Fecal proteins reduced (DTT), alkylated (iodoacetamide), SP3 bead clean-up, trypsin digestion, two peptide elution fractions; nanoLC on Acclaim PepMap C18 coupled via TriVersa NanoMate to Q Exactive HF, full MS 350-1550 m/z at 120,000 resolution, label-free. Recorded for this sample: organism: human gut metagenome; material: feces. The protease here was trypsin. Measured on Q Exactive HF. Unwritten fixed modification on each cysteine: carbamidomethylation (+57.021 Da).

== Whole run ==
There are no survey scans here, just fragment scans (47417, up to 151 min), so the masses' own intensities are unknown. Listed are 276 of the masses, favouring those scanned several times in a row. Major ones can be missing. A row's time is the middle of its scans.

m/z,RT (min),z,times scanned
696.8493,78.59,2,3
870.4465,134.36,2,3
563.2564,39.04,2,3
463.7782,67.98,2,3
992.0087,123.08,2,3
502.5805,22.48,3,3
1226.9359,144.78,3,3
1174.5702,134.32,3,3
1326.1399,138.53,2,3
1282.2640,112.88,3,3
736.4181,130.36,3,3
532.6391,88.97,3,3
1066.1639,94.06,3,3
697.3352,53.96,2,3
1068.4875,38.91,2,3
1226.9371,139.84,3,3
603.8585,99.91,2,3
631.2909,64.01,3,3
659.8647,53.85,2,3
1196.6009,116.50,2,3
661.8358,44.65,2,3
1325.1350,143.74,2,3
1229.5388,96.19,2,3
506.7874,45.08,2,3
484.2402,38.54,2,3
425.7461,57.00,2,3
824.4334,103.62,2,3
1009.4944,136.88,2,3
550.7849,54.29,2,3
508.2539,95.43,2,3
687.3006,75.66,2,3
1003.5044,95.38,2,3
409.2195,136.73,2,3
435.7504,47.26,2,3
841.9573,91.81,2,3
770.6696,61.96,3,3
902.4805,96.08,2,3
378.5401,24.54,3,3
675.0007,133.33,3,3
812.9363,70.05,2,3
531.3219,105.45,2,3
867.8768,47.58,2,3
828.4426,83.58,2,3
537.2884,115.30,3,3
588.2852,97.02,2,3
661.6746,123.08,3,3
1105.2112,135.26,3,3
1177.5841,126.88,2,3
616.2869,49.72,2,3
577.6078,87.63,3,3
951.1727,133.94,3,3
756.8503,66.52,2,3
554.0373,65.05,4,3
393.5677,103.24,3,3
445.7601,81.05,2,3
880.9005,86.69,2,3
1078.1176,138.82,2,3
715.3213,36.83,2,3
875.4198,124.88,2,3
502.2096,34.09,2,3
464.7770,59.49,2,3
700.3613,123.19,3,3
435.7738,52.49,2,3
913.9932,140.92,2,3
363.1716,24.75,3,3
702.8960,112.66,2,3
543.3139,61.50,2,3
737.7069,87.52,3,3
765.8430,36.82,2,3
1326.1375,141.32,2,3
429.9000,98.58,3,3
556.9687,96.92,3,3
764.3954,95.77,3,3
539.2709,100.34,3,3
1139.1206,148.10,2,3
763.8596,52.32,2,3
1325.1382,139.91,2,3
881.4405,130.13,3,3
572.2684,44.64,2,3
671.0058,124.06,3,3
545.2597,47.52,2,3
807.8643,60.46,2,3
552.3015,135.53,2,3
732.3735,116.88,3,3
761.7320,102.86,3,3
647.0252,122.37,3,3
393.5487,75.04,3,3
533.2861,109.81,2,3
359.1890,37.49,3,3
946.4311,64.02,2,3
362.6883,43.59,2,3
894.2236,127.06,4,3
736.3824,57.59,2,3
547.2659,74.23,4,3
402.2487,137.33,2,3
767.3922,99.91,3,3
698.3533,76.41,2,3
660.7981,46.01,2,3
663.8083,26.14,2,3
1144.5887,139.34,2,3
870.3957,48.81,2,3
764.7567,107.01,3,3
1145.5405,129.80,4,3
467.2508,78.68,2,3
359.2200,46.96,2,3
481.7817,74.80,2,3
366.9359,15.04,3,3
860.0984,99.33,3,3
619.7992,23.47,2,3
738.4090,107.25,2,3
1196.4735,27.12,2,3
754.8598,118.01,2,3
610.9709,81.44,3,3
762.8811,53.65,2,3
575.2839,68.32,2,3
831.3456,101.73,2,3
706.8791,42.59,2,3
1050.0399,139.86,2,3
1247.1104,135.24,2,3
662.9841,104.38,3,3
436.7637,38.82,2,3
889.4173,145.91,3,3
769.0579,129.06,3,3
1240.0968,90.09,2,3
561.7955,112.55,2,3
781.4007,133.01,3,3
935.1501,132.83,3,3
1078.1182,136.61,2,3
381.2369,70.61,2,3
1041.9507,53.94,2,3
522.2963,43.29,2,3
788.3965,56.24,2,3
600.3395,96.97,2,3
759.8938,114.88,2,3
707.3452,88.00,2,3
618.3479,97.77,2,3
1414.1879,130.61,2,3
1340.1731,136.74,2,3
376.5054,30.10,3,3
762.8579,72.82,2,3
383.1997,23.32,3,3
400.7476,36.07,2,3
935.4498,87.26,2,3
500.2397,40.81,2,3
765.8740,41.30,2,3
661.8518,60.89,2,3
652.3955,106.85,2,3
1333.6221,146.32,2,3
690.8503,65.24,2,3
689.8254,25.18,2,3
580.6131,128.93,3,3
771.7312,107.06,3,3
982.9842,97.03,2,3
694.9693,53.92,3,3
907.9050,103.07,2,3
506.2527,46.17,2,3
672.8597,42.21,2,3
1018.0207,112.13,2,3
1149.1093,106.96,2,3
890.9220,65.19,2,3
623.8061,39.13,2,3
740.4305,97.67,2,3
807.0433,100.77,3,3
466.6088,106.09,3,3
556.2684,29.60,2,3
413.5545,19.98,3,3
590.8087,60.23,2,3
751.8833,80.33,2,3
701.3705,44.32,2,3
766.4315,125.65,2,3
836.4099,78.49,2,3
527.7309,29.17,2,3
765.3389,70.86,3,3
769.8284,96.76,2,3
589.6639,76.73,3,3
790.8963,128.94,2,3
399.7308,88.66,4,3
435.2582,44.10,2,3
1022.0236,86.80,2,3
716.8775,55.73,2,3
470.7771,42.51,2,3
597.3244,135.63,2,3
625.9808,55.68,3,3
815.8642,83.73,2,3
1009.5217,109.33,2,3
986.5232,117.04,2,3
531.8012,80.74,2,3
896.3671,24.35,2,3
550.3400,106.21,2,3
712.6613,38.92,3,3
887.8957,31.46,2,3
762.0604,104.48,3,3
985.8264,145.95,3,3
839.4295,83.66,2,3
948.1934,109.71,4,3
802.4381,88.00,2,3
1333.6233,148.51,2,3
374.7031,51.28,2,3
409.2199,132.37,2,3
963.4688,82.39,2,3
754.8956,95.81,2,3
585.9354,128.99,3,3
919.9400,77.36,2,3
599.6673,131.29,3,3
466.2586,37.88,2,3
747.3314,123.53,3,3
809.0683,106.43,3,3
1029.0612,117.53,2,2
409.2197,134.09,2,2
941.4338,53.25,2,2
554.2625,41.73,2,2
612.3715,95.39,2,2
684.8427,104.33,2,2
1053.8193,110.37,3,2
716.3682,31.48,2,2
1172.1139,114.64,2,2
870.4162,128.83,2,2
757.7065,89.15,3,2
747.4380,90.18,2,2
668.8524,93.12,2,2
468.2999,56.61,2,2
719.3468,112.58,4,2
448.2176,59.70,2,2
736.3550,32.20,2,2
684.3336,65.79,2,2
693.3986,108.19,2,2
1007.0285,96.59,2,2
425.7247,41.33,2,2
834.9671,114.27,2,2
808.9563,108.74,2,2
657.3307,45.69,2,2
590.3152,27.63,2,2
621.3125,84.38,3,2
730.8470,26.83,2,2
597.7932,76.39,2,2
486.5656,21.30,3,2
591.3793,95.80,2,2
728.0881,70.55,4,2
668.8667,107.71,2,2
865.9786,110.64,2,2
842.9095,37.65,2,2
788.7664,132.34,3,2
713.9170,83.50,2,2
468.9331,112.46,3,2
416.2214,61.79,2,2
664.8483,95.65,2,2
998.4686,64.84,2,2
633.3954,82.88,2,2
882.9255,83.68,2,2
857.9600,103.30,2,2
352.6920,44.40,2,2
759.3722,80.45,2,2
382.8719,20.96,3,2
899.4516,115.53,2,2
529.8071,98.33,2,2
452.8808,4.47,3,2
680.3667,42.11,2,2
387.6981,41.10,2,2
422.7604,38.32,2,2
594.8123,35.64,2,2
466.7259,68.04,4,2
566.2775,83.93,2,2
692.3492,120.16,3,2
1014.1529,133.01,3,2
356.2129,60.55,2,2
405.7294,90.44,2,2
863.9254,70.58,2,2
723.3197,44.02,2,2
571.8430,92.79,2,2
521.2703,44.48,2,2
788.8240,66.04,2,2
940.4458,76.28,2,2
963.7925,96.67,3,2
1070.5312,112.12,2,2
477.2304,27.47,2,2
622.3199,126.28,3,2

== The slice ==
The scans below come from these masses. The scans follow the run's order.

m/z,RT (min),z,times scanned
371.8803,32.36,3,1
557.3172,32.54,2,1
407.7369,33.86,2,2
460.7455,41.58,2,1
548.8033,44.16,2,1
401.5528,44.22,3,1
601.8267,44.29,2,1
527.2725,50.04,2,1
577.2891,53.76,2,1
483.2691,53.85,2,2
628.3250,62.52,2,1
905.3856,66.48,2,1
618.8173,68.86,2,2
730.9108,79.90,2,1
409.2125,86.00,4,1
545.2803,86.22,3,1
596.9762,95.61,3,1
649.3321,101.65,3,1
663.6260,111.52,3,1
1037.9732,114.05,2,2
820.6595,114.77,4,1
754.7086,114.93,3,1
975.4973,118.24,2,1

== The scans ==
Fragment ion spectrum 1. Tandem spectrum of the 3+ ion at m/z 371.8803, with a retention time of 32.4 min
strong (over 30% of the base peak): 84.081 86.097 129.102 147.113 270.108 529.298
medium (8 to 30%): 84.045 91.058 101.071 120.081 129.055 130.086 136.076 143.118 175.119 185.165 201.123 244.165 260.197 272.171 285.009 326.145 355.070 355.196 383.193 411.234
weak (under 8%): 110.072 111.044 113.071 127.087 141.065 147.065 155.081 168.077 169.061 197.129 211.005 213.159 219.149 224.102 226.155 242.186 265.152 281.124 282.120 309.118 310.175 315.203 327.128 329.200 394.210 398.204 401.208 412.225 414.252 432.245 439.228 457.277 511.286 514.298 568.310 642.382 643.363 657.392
Match: QGTGIKPGDLK
Posterior probability: 99%
Annotation: 147.113: y1, 260.197: y2, 432.245: y4, 529.298: y5, 265.152: y5^2+, 657.392: y6, 329.200: y6^2+, 414.252: y8^2+, 129.102: y1-H2O, 130.086: y1-NH3, 242.186: y2-H2O, 511.286: y5-H2O, 168.077: b2-H2O, 169.061: b2-NH3, 270.108: b3-NH3, 326.145: b4-H2O, 327.128: b4-NH3, 439.228: b5-H2O, 568.310: b6-NH3, 101.071: a1, 383.193: int. PGDL, 398.204: int. KPGD, 84.045: Q-NH3 immonium, 84.081: K-NH3 immonium, 86.097: L/I immonium

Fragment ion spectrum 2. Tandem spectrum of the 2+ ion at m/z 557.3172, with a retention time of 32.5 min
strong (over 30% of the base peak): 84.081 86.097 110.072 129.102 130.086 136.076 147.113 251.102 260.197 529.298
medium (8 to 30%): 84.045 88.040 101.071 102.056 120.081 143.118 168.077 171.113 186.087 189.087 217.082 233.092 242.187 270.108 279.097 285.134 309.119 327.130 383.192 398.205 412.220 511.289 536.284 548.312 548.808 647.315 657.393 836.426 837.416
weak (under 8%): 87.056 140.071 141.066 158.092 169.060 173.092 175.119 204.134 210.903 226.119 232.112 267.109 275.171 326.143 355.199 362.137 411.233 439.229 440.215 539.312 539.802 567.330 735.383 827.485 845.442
The same neutral mass as scan 1, in a different charge state and at about the same time. Recurring here: that scan's y1, y2, y5 and y6.
Match: QGTGIKPGDLK
Posterior probability: 99%
Annotation: 147.113: y1, 260.197: y2, 529.298: y5, 657.393: y6, 186.087: b2, 129.102: y1-H2O, 130.086: y1-NH3, 242.187: y2-H2O, 511.289: y5-H2O, 168.077: b2-H2O, 169.060: b2-NH3, 270.108: b3-NH3, 326.143: b4-H2O, 327.130: b4-NH3, 439.229: b5-H2O, 440.215: b5-NH3, 567.330: b6-H2O, 836.426: b9-H2O, 837.416: b9-NH3, 101.071: a1, 158.092: a2, 548.312: parent-H2O^2+, 548.808: parent-NH3^2+, 143.118: int. GI-CO, 171.113: int. GI, 383.192: int. PGDL, 398.205: int. KPGD, 84.045: Q-NH3 immonium, 84.081: K-NH3 immonium, 86.097: L/I immonium, 88.040: D immonium

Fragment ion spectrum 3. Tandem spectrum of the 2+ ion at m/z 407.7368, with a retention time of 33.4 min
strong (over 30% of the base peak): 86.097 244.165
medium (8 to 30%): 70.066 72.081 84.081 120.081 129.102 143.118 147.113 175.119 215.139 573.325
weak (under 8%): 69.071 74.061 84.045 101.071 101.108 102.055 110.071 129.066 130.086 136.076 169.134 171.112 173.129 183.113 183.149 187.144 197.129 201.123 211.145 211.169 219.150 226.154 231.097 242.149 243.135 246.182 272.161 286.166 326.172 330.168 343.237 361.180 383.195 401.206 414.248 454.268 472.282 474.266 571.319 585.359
Match: AGITEVPK
Posterior probability: 99%
Annotation: 147.113: y1, 244.165: y2, 343.237: y3, 472.282: y4, 573.325: y5, 129.066: b2, 242.149: b3, 571.319: b6, 129.102: y1-H2O, 130.086: y1-NH3, 226.154: y2-H2O, 454.268: y4-H2O, 101.071: a2, 143.118: int. GI-CO, 169.134: int. VP-CO, 171.112: int. GI, 187.144: int. IT-CO, 197.129: int. VP, 215.139: int. IT, 231.097: int. TE, 272.161: int. GIT, 326.172: int. EVP, 330.168: int. TEV, 401.206: int. GITE, 70.066: P immonium, 72.081: V immonium, 74.061: T immonium, 84.045: E-H2O immonium, 84.081: K-NH3 immonium, 86.097: L/I immonium, 101.108: K immonium, 102.055: E immonium

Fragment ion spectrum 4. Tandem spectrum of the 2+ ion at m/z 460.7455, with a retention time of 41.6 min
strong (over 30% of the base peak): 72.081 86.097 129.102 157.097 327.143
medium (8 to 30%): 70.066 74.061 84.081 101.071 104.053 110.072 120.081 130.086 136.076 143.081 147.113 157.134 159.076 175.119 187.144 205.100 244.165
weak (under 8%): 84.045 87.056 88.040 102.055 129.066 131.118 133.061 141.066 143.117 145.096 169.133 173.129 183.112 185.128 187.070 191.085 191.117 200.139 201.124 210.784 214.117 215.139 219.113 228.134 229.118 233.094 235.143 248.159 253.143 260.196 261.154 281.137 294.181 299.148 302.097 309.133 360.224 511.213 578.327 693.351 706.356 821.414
Match: VGADANVFK
Posterior probability: 99%
Annotation: 147.113: y1, 294.181: y2, 578.327: y5, 693.351: y6, 821.414: y8, 157.097: b2, 228.134: b3, 130.086: y1-NH3, 511.213: b6-NH3, 129.102: a2, 200.139: a3, 72.081: V immonium, 84.081: K-NH3 immonium, 87.056: N immonium, 88.040: D immonium, 120.081: F immonium

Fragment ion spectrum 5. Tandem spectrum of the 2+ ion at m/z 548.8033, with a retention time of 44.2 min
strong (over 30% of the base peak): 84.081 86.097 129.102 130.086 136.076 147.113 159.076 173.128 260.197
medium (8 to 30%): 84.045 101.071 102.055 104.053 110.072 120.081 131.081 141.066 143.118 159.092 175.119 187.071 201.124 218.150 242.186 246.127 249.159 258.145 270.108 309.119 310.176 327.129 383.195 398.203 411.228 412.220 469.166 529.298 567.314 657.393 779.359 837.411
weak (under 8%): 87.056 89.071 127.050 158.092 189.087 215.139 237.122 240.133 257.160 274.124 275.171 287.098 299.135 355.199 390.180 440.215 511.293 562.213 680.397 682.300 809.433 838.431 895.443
Against scan 1, this peptide measures about 17.03 Da lighter. Recurring here: that scan's y1, y2, y5 and y6.
Match: [-17.0265]-QGTGIKPGDLK
Posterior probability: 99%
Annotation: 147.113: y1, 260.197: y2, 529.298: y5, 657.393: y6, 270.108: b3, 327.129: b4, 440.215: b5, 837.411: b9, 129.102: y1-H2O, 130.086: y1-NH3, 242.186: y2-H2O, 309.119: b4-H2O, 84.045: a1, 141.066: a2, 299.135: a4, 412.220: a5, 383.195: int. PGDL, 398.203: int. KPGD, 84.081: K-NH3 immonium, 86.097: L/I immonium, 101.071: Q immonium

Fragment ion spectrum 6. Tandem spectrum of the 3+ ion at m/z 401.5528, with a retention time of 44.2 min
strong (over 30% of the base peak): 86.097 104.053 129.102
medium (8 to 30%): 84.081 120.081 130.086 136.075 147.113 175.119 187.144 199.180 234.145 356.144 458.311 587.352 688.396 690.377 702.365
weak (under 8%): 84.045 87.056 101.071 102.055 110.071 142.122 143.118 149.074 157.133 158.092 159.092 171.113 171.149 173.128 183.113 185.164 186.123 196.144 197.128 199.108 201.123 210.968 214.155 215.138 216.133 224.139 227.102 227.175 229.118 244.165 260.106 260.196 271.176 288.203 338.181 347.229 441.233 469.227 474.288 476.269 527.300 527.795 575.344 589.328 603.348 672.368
Match: MQLKPEEISK
Posterior probability: 99%
Annotation: 147.113: y1, 234.145: y2, 347.229: y3, 476.269: y4, 702.365: y6, 260.106: b2, 129.102: y1-H2O, 130.086: y1-NH3, 216.133: y2-H2O, 527.300: y9-H2O^2+, 527.795: y9-NH3^2+, 356.144: int. PEE, 469.227: int. PEEI, 84.045: E-H2O immonium, 84.081: K-NH3 immonium, 86.097: L/I immonium, 101.071: Q immonium, 102.055: E immonium, 104.053: M immonium

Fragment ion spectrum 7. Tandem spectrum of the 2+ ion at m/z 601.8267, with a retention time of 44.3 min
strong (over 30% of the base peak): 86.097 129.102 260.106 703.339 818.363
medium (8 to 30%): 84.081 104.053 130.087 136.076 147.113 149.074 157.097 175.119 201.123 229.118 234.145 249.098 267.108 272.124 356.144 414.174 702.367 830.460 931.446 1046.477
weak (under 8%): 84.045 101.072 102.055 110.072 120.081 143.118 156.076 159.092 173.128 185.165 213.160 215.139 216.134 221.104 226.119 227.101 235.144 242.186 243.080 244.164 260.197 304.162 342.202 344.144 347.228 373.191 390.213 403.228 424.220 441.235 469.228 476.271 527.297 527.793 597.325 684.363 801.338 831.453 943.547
Same neutral mass as scan 6, in a different charge state and at about the same time. Recurring here: scan 6's b2, y1, y2, y3, y4 and y6.
Match: MQLKPEEISK
Posterior probability: 99%
Annotation: 147.113: y1, 234.145: y2, 347.228: y3, 476.271: y4, 702.367: y6, 830.460: y7, 943.547: y8, 260.106: b2, 373.191: b3, 129.102: y1-H2O, 130.087: y1-NH3, 216.134: y2-H2O, 527.297: y9-H2O^2+, 527.793: y9-NH3^2+, 243.080: b2-NH3, 356.144: int. PEE, 469.228: int. PEEI, 84.045: E-H2O immonium, 84.081: K-NH3 immonium, 86.097: L/I immonium, 101.072: Q immonium, 102.055: E immonium, 104.053: M immonium

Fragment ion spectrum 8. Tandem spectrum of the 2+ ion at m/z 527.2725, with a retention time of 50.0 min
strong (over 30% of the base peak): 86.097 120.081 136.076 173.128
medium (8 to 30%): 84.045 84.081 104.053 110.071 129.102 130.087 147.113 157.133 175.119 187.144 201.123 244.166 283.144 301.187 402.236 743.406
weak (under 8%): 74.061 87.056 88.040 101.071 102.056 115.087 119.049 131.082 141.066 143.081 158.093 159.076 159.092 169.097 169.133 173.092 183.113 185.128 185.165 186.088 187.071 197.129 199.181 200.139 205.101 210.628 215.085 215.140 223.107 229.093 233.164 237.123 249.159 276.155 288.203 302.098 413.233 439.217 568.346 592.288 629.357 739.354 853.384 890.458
Match: YFNNITGPK
Posterior probability: 99%
Annotation: 147.113: y1, 244.166: y2, 301.187: y3, 402.236: y4, 629.357: y6, 743.406: y7, 129.102: y1-H2O, 130.087: y1-NH3, 249.159: y5-H2O^2+, 283.144: a2, 131.082: int. TG-CO, 141.066: int. TG-H2O, 159.076: int. TG, 187.144: int. IT-CO, 197.129: int. IT-H2O, 215.140: int. IT, 229.093: int. NN, 74.061: T immonium, 84.081: K-NH3 immonium, 86.097: L/I immonium, 87.056: N immonium, 120.081: F immonium, 136.076: Y immonium

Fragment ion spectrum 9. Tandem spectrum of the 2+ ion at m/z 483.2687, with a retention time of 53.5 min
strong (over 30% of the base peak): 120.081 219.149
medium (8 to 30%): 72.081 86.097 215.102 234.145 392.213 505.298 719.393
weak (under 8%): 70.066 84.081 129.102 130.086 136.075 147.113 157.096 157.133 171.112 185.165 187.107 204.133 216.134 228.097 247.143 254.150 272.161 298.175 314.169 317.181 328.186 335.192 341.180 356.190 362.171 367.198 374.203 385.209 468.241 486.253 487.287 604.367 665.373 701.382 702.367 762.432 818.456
Match: FVDVIGTSK
Posterior probability: 99%
Annotation: 147.113: y1, 234.145: y2, 335.192: y3, 392.213: y4, 505.298: y5, 604.367: y6, 719.393: y7, 818.456: y8, 247.143: b2, 362.171: b3, 129.102: y1-H2O, 130.086: y1-NH3, 216.134: y2-H2O, 317.181: y3-H2O, 374.203: y4-H2O, 487.287: y5-H2O, 701.382: y7-H2O, 702.367: y7-NH3, 219.149: a2, 171.112: int. IG, 187.107: int. VD-CO, 215.102: int. VD, 254.150: int. IGT-H2O, 272.161: int. IGT, 314.169: int. VDV, 328.186: int. DVI, 385.209: int. DVIG, 72.081: V immonium, 84.081: K-NH3 immonium, 86.097: L/I immonium, 120.081: F immonium

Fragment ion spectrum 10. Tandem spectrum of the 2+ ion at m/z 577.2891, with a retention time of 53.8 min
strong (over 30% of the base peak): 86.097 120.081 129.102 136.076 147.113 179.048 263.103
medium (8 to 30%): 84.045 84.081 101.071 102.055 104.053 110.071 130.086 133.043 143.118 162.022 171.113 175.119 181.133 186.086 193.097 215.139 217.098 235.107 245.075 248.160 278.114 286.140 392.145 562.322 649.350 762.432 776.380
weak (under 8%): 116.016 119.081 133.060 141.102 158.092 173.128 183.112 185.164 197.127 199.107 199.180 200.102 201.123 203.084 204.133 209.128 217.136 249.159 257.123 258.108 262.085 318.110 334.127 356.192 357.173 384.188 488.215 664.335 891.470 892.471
Match: FDELSGGSLTK
Posterior probability: 90%
Annotation: 147.113: y1, 248.160: y2, 562.322: y6, 649.350: y7, 762.432: y8, 891.470: y9, 263.103: b2, 392.145: b3, 129.102: y1-H2O, 130.086: y1-NH3, 235.107: a2, 84.045: E-H2O immonium, 84.081: K-NH3 immonium, 86.097: L/I immonium, 102.055: E immonium, 120.081: F immonium, 892.471: y9 isotope

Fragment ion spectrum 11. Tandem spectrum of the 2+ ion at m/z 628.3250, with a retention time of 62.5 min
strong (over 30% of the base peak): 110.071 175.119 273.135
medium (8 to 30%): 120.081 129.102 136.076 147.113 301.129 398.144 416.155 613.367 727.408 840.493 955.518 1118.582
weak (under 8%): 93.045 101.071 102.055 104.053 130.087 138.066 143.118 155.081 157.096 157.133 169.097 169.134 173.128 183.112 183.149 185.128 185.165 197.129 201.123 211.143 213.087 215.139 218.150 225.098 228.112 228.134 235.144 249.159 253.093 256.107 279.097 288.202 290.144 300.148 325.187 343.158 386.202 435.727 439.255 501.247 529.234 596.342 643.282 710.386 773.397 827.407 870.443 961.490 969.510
Match: HYDINPIIDR
Posterior probability: 99%
Annotation: 175.119: y1, 290.144: y2, 613.367: y5, 727.408: y6, 840.493: y7, 955.518: y8, 1118.582: y9, 301.129: b2, 416.155: b3, 643.282: b5, 386.202: y3-NH3, 596.342: y5-NH3, 710.386: y6-NH3, 398.144: b3-H2O, 273.135: a2, 183.149: int. PI-CO, 211.143: int. PI, 228.134: int. IN, 279.097: int. YD, 325.187: int. INP, 343.158: int. DIN, 439.255: int. PIID, 110.071: H immonium, 136.076: Y immonium

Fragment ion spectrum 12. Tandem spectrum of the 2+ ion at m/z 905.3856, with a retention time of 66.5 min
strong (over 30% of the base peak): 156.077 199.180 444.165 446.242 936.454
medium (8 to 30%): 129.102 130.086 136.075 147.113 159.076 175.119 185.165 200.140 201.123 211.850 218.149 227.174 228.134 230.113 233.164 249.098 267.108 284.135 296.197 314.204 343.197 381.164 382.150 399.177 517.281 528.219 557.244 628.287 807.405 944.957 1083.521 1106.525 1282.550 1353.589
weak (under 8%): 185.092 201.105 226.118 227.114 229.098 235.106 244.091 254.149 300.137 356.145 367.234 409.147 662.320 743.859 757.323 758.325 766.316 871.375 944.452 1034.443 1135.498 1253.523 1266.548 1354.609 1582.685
Match: FNHEFTYNEAICGAH
Posterior probability: 99%
Annotation: 156.077: y1, 227.114: y2, 284.135: y3, 444.165: y4, 557.244: y5, 628.287: y6, 757.323: y7, 871.375: y8, 1034.443: y9, 1282.550: y11, 399.177: b3, 528.219: b4, 1253.523: b10, 766.316: y13-NH3^2+, 381.164: b3-H2O, 382.150: b3-NH3, 758.325: b6-H2O, 136.075: Y immonium

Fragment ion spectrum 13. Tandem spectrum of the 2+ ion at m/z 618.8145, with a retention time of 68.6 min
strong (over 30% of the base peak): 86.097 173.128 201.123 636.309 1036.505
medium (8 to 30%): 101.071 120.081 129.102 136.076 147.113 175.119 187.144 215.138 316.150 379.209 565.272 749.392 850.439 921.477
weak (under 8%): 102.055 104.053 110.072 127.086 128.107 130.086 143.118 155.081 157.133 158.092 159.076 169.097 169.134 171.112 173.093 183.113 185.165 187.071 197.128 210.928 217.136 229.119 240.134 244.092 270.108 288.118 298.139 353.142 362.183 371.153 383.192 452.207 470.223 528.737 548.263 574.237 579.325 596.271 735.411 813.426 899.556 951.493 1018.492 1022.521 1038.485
Match: TVDATIAGEFGR
Posterior probability: 99%
Annotation: 175.119: y1, 379.209: y3, 565.272: y5, 636.309: y6, 749.392: y7, 850.439: y8, 921.477: y9, 1036.505: y10, 201.123: b2, 316.150: b3, 158.092: y1-NH3, 362.183: y3-NH3, 1018.492: y10-H2O, 183.113: b2-H2O, 298.139: b3-H2O, 470.223: b5-H2O, 173.128: a2, 155.081: int. AT-H2O, 159.076: int. DA-CO, 173.093: int. AT, 187.071: int. DA, 187.144: int. TI-CO, 197.128: int. TI-H2O, 215.138: int. TI, 270.108: int. DAT-H2O, 288.118: int. DAT, 86.097: L/I immonium, 102.055: E immonium, 120.081: F immonium

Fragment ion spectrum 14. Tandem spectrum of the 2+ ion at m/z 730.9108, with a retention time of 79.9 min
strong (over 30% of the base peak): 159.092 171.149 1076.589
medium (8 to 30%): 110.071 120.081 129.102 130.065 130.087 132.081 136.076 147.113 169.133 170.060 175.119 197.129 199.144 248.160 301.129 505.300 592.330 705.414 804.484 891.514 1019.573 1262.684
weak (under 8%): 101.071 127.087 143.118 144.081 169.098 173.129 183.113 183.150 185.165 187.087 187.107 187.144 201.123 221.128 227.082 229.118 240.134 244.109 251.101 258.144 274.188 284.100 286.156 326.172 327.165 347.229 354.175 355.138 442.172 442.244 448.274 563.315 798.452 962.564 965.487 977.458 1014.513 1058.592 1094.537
Match: unassigned

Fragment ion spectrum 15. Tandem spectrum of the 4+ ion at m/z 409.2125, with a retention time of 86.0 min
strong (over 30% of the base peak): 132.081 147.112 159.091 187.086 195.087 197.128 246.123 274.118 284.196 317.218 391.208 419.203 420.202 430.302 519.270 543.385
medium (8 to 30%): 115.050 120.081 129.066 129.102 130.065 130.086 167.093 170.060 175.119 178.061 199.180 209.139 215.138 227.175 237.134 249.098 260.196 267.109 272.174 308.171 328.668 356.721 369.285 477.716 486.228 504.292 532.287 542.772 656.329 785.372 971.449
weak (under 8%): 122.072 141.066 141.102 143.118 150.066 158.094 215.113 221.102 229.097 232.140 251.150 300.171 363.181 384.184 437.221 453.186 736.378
Match: ELGHILWEHVGMGR
Posterior probability: 99%
Annotation: 175.119: y1, 232.140: y2, 363.181: y3, 420.202: y4, 519.270: y5, 656.329: y6, 328.668: y6^2+, 785.372: y7, 971.449: y8, 486.228: y8^2+, 542.772: y9^2+, 158.094: y1-NH3, 215.113: y2-NH3, 384.184: y7-H2O^2+, 477.716: y8-NH3^2+, 419.203: b4-H2O, 532.287: b5-H2O, 215.138: a2, 308.171: int. LGH, 453.186: int. WEH, 159.091: W immonium

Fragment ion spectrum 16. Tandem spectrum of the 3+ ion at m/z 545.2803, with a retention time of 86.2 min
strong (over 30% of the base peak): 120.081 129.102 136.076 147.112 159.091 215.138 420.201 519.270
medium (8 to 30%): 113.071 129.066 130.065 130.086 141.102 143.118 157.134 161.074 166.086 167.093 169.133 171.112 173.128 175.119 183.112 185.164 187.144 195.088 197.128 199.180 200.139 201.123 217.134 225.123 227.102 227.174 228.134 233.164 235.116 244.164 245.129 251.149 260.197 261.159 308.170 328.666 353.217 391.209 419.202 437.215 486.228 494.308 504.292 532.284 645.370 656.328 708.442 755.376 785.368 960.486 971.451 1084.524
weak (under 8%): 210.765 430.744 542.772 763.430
The same neutral mass as scan 15, in a different charge state and at about the same time. The peaks in common include that scan's y4, y5, y6, y6^2+, y7, y8, y8^2+ and y9^2+.
Match: ELGHILWEHVGMGR
Posterior probability: 99%
Annotation: 175.119: y1, 420.201: y4, 519.270: y5, 656.328: y6, 328.666: y6^2+, 785.368: y7, 971.451: y8, 486.228: y8^2+, 1084.524: y9, 542.772: y9^2+, 437.215: b4, 225.123: b2-H2O, 419.202: b4-H2O, 532.284: b5-H2O, 645.370: b6-H2O, 960.486: b8-H2O, 215.138: a2, 308.170: int. LGH, 159.091: W immonium

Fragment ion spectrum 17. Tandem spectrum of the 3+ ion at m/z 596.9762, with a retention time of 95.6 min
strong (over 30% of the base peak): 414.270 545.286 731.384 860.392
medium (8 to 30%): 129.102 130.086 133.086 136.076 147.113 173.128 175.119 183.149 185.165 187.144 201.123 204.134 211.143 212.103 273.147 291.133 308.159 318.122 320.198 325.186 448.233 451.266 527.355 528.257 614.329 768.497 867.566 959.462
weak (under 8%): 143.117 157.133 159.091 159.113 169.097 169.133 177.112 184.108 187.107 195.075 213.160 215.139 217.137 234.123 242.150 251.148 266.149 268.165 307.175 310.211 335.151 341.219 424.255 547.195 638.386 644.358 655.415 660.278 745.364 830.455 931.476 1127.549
Match: TVLHYMDVVSVPLCR
Posterior probability: 99%
Annotation: 175.119: y1, 335.151: y2, 448.233: y3, 545.286: y4, 273.147: y4^2+, 644.358: y5, 731.384: y6, 830.455: y7, 201.123: b2, 451.266: b4, 614.329: b5, 745.364: b6, 860.392: b7, 959.462: b8, 318.122: y2-NH3, 528.257: y4-NH3, 1127.549: b10-H2O, 173.128: a2, 931.476: a8, 159.113: int. VS-CO, 169.097: int. VS-H2O, 183.149: int. PL-CO, 185.165: int. VL-CO, 187.107: int. VS, 211.143: int. PL, 213.160: int. VL, 251.148: int. LH, 310.211: int. VPL, 547.195: int. HYMD, 136.076: Y immonium

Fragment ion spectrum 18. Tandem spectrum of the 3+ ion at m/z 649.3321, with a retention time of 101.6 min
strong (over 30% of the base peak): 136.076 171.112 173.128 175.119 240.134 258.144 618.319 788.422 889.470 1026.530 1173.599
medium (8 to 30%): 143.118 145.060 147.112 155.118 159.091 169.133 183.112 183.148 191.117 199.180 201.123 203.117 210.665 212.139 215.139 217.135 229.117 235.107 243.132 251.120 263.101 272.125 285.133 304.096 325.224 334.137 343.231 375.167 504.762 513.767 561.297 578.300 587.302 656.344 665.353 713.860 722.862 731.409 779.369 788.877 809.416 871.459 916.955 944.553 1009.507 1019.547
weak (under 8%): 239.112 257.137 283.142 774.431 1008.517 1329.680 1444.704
Match: LGSLMDGVFHTGLGSVAER
Posterior probability: 99%
Annotation: 175.119: y1, 561.297: y5, 618.319: y6, 731.409: y7, 788.422: y8, 889.470: y9, 1026.530: y10, 513.767: y10^2+, 1173.599: y11, 587.302: y11^2+, 1329.680: y13, 665.353: y13^2+, 1444.704: y14, 722.862: y14^2+, 916.955: y18^2+, 171.112: b2, 258.144: b3, 871.459: y9-H2O, 1008.517: y10-H2O, 1009.507: y10-NH3, 504.762: y10-H2O^2+, 578.300: y11-H2O^2+, 656.344: y13-H2O^2+, 713.860: y14-H2O^2+, 779.369: y15-H2O^2+, 240.134: b3-H2O, 143.118: a2, 145.060: int. GS, 173.128: int. SL-CO, 183.112: int. SL-H2O, 201.123: int. SL, 239.112: int. HT, 257.137: int. FH-CO, 272.125: int. DGV, 285.133: int. FH, 304.096: int. MDG

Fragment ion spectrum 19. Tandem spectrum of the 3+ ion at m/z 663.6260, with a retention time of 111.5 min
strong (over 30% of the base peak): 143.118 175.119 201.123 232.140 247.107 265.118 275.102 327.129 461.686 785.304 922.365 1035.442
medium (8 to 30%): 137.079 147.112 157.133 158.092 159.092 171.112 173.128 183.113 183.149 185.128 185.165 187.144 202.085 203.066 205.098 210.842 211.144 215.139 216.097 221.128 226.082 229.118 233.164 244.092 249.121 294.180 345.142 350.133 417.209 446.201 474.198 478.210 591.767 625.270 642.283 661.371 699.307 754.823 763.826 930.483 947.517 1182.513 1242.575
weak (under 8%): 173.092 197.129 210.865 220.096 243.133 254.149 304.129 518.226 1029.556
Match: EYGIENTFIHCFMDGR
Posterior probability: 99%
Annotation: 175.119: y1, 232.140: y2, 478.210: y4, 625.270: y5, 785.304: y6, 922.365: y7, 461.686: y7^2+, 1035.442: y8, 518.226: y8^2+, 1182.513: y9, 591.767: y9^2+, 642.283: y10^2+, 699.307: y11^2+, 763.826: y12^2+, 350.133: b3, 158.092: y1-NH3, 754.823: y12-H2O^2+, 275.102: b2-H2O, 265.118: a2, 143.118: int. GI-CO, 171.112: int. GI, 215.139: int. IE-CO, 216.097: int. NT, 221.128: int. TF-CO, 226.082: int. EN-H2O, 243.133: int. IE, 244.092: int. EN, 249.121: int. TF, 327.129: int. ENT-H2O, 345.142: int. ENT

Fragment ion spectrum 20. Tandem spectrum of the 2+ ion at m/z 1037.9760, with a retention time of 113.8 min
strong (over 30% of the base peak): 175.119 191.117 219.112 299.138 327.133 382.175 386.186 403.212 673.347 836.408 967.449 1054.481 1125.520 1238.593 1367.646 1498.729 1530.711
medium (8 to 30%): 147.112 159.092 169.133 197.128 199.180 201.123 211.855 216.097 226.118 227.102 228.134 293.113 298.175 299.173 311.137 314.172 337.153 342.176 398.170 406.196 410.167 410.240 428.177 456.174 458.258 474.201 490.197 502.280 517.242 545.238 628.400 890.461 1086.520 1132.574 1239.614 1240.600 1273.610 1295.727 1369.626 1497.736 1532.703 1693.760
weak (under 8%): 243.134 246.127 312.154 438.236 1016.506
Match: AFYYYELASMYGNVPMR
Posterior probability: 99%
Annotation: 175.119: y1, 403.212: y3, 502.280: y4, 673.347: y6, 836.408: y7, 967.449: y8, 1054.481: y9, 1125.520: y10, 1238.593: y11, 1367.646: y12, 1530.711: y13, 1693.760: y14, 219.112: b2, 382.175: b3, 545.238: b4, 386.186: y3-NH3, 191.117: a2, 517.242: a4, 169.133: int. VP-CO, 197.128: int. VP, 243.134: int. EL, 293.113: int. YE, 299.138: int. YY-CO, 311.137: int. FY, 314.172: int. ELA, 327.133: int. YY, 406.196: int. YEL, 456.174: int. YYE, 474.201: int. FYY, 490.197: int. YYY

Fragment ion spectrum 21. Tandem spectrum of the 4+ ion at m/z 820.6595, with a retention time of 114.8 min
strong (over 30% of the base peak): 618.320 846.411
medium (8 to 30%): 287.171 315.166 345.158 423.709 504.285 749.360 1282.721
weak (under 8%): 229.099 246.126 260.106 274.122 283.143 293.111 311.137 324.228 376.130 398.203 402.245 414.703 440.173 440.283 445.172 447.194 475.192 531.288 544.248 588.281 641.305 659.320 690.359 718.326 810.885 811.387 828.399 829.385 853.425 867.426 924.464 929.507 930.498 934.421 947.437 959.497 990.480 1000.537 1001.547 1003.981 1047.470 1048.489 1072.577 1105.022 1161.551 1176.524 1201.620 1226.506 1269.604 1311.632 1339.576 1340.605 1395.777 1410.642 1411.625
Match: SGAVCLAYETVETDNHHLPLLIPMSEVAGR
Posterior probability: 90%
Annotation: 402.245: y4, 531.288: y5, 618.320: y6, 749.360: y7, 846.411: y8, 423.709: y8^2+, 959.497: y9, 1072.577: y10, 1282.721: y12, 315.166: b4, 475.192: b5, 588.281: b6, 659.320: b7, 828.399: y8-H2O, 829.385: y8-NH3, 414.703: y8-H2O^2+, 641.305: b7-H2O, 287.171: a4, 229.099: int. PM, 246.126: int. CL-CO, 260.106: int. VC, 274.122: int. CL, 293.111: int. YE, 324.228: int. LPL, 345.158: int. CLA, 445.172: int. PMSE

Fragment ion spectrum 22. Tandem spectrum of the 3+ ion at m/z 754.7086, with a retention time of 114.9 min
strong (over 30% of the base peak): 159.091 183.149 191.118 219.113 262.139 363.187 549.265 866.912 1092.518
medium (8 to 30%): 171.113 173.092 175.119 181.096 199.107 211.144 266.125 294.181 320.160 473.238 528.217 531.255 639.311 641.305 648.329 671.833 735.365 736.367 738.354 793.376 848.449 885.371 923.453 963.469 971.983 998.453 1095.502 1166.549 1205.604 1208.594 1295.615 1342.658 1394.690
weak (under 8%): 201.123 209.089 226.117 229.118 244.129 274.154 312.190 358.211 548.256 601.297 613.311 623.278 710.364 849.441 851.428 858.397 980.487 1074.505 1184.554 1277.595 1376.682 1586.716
Match: FATPIFDGAHLEDLSVWTDK
Posterior probability: 99%
Annotation: 262.139: y2, 363.187: y3, 549.265: y4, 648.329: y5, 735.365: y6, 848.449: y7, 963.469: y8, 1092.518: y9, 1205.604: y10, 1342.658: y11, 671.833: y11^2+, 793.376: y14^2+, 866.912: y15^2+, 923.453: y16^2+, 971.983: y17^2+, 219.113: b2, 320.160: b3, 244.129: y2-H2O, 173.092: y3-H2O^2+, 531.255: y4-H2O, 473.238: y8-H2O^2+, 1074.505: y9-H2O, 858.397: y15-NH3^2+, 191.118: a2, 171.113: int. TP-CO, 181.096: int. TP-H2O, 183.149: int. PI-CO, 199.107: int. TP, 201.123: int. LS, 211.144: int. PI, 229.118: int. DL, 266.125: int. GAH, 294.181: int. TPI-H2O, 312.190: int. TPI, 358.211: int. PIF, 601.297: int. PIFDGA, 159.091: W immonium

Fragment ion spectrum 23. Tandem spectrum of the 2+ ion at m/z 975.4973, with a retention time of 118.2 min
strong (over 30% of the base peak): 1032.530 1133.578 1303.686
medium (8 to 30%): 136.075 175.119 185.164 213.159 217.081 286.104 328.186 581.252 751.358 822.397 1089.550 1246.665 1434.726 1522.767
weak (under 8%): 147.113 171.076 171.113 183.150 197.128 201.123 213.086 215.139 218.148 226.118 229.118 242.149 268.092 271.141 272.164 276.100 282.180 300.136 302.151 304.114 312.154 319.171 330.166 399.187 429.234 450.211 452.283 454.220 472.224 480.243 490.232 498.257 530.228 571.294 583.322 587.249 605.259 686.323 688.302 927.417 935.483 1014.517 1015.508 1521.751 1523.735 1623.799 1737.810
Match: VLDTSMGLTPLAGLMMGSR
Posterior probability: 99%
Annotation: 175.119: y1, 319.171: y3, 450.211: y4, 581.252: y5, 751.358: y7, 822.397: y8, 935.483: y9, 1032.530: y10, 1133.578: y11, 1246.665: y12, 1303.686: y13, 1434.726: y14, 1521.751: y15, 213.159: b2, 328.186: b3, 429.234: b4, 1015.508: b10, 1014.517: y10-H2O, 498.257: b5-H2O, 686.323: b7-H2O, 185.164: a2, 171.113: int. GL, 197.128: int. LT-H2O, 201.123: int. LD-CO, 215.139: int. LT, 217.081: int. DT, 229.118: int. LD, 242.149: int. LAG, 276.100: int. SMG, 282.180: int. PLA, 286.104: int. DTS-H2O, 302.151: int. MGL, 304.114: int. DTS, 312.154: int. LDT-H2O, 330.166: int. LDT, 452.283: int. PLAGL, 583.322: int. PLAGLM, 1522.767: y15 isotope

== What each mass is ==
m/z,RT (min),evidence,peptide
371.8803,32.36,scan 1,QGTGIKPGDLK
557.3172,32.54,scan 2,QGTGIKPGDLK
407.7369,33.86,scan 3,AGITEVPK
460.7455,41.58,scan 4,VGADANVFK
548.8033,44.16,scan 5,[-17.0265]-QGTGIKPGDLK
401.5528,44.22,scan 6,MQLKPEEISK
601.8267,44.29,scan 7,MQLKPEEISK
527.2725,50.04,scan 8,YFNNITGPK
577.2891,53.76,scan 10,FDELSGGSLTK
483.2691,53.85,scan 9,FVDVIGTSK
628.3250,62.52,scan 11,HYDINPIIDR
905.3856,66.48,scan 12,FNHEFTYNEAICGAH
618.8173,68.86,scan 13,TVDATIAGEFGR
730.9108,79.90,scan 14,unknown
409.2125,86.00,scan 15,ELGHILWEHVGMGR
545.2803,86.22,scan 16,ELGHILWEHVGMGR
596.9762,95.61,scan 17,TVLHYMDVVSVPLCR
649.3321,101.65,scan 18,LGSLMDGVFHTGLGSVAER
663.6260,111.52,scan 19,EYGIENTFIHCFMDGR
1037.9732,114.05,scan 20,AFYYYELASMYGNVPMR
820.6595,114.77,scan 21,SGAVCLAYETVETDNHHLPLLIPMSEVAGR
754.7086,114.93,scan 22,FATPIFDGAHLEDLSVWTDK
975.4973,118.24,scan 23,VLDTSMGLTPLAGLMMGSR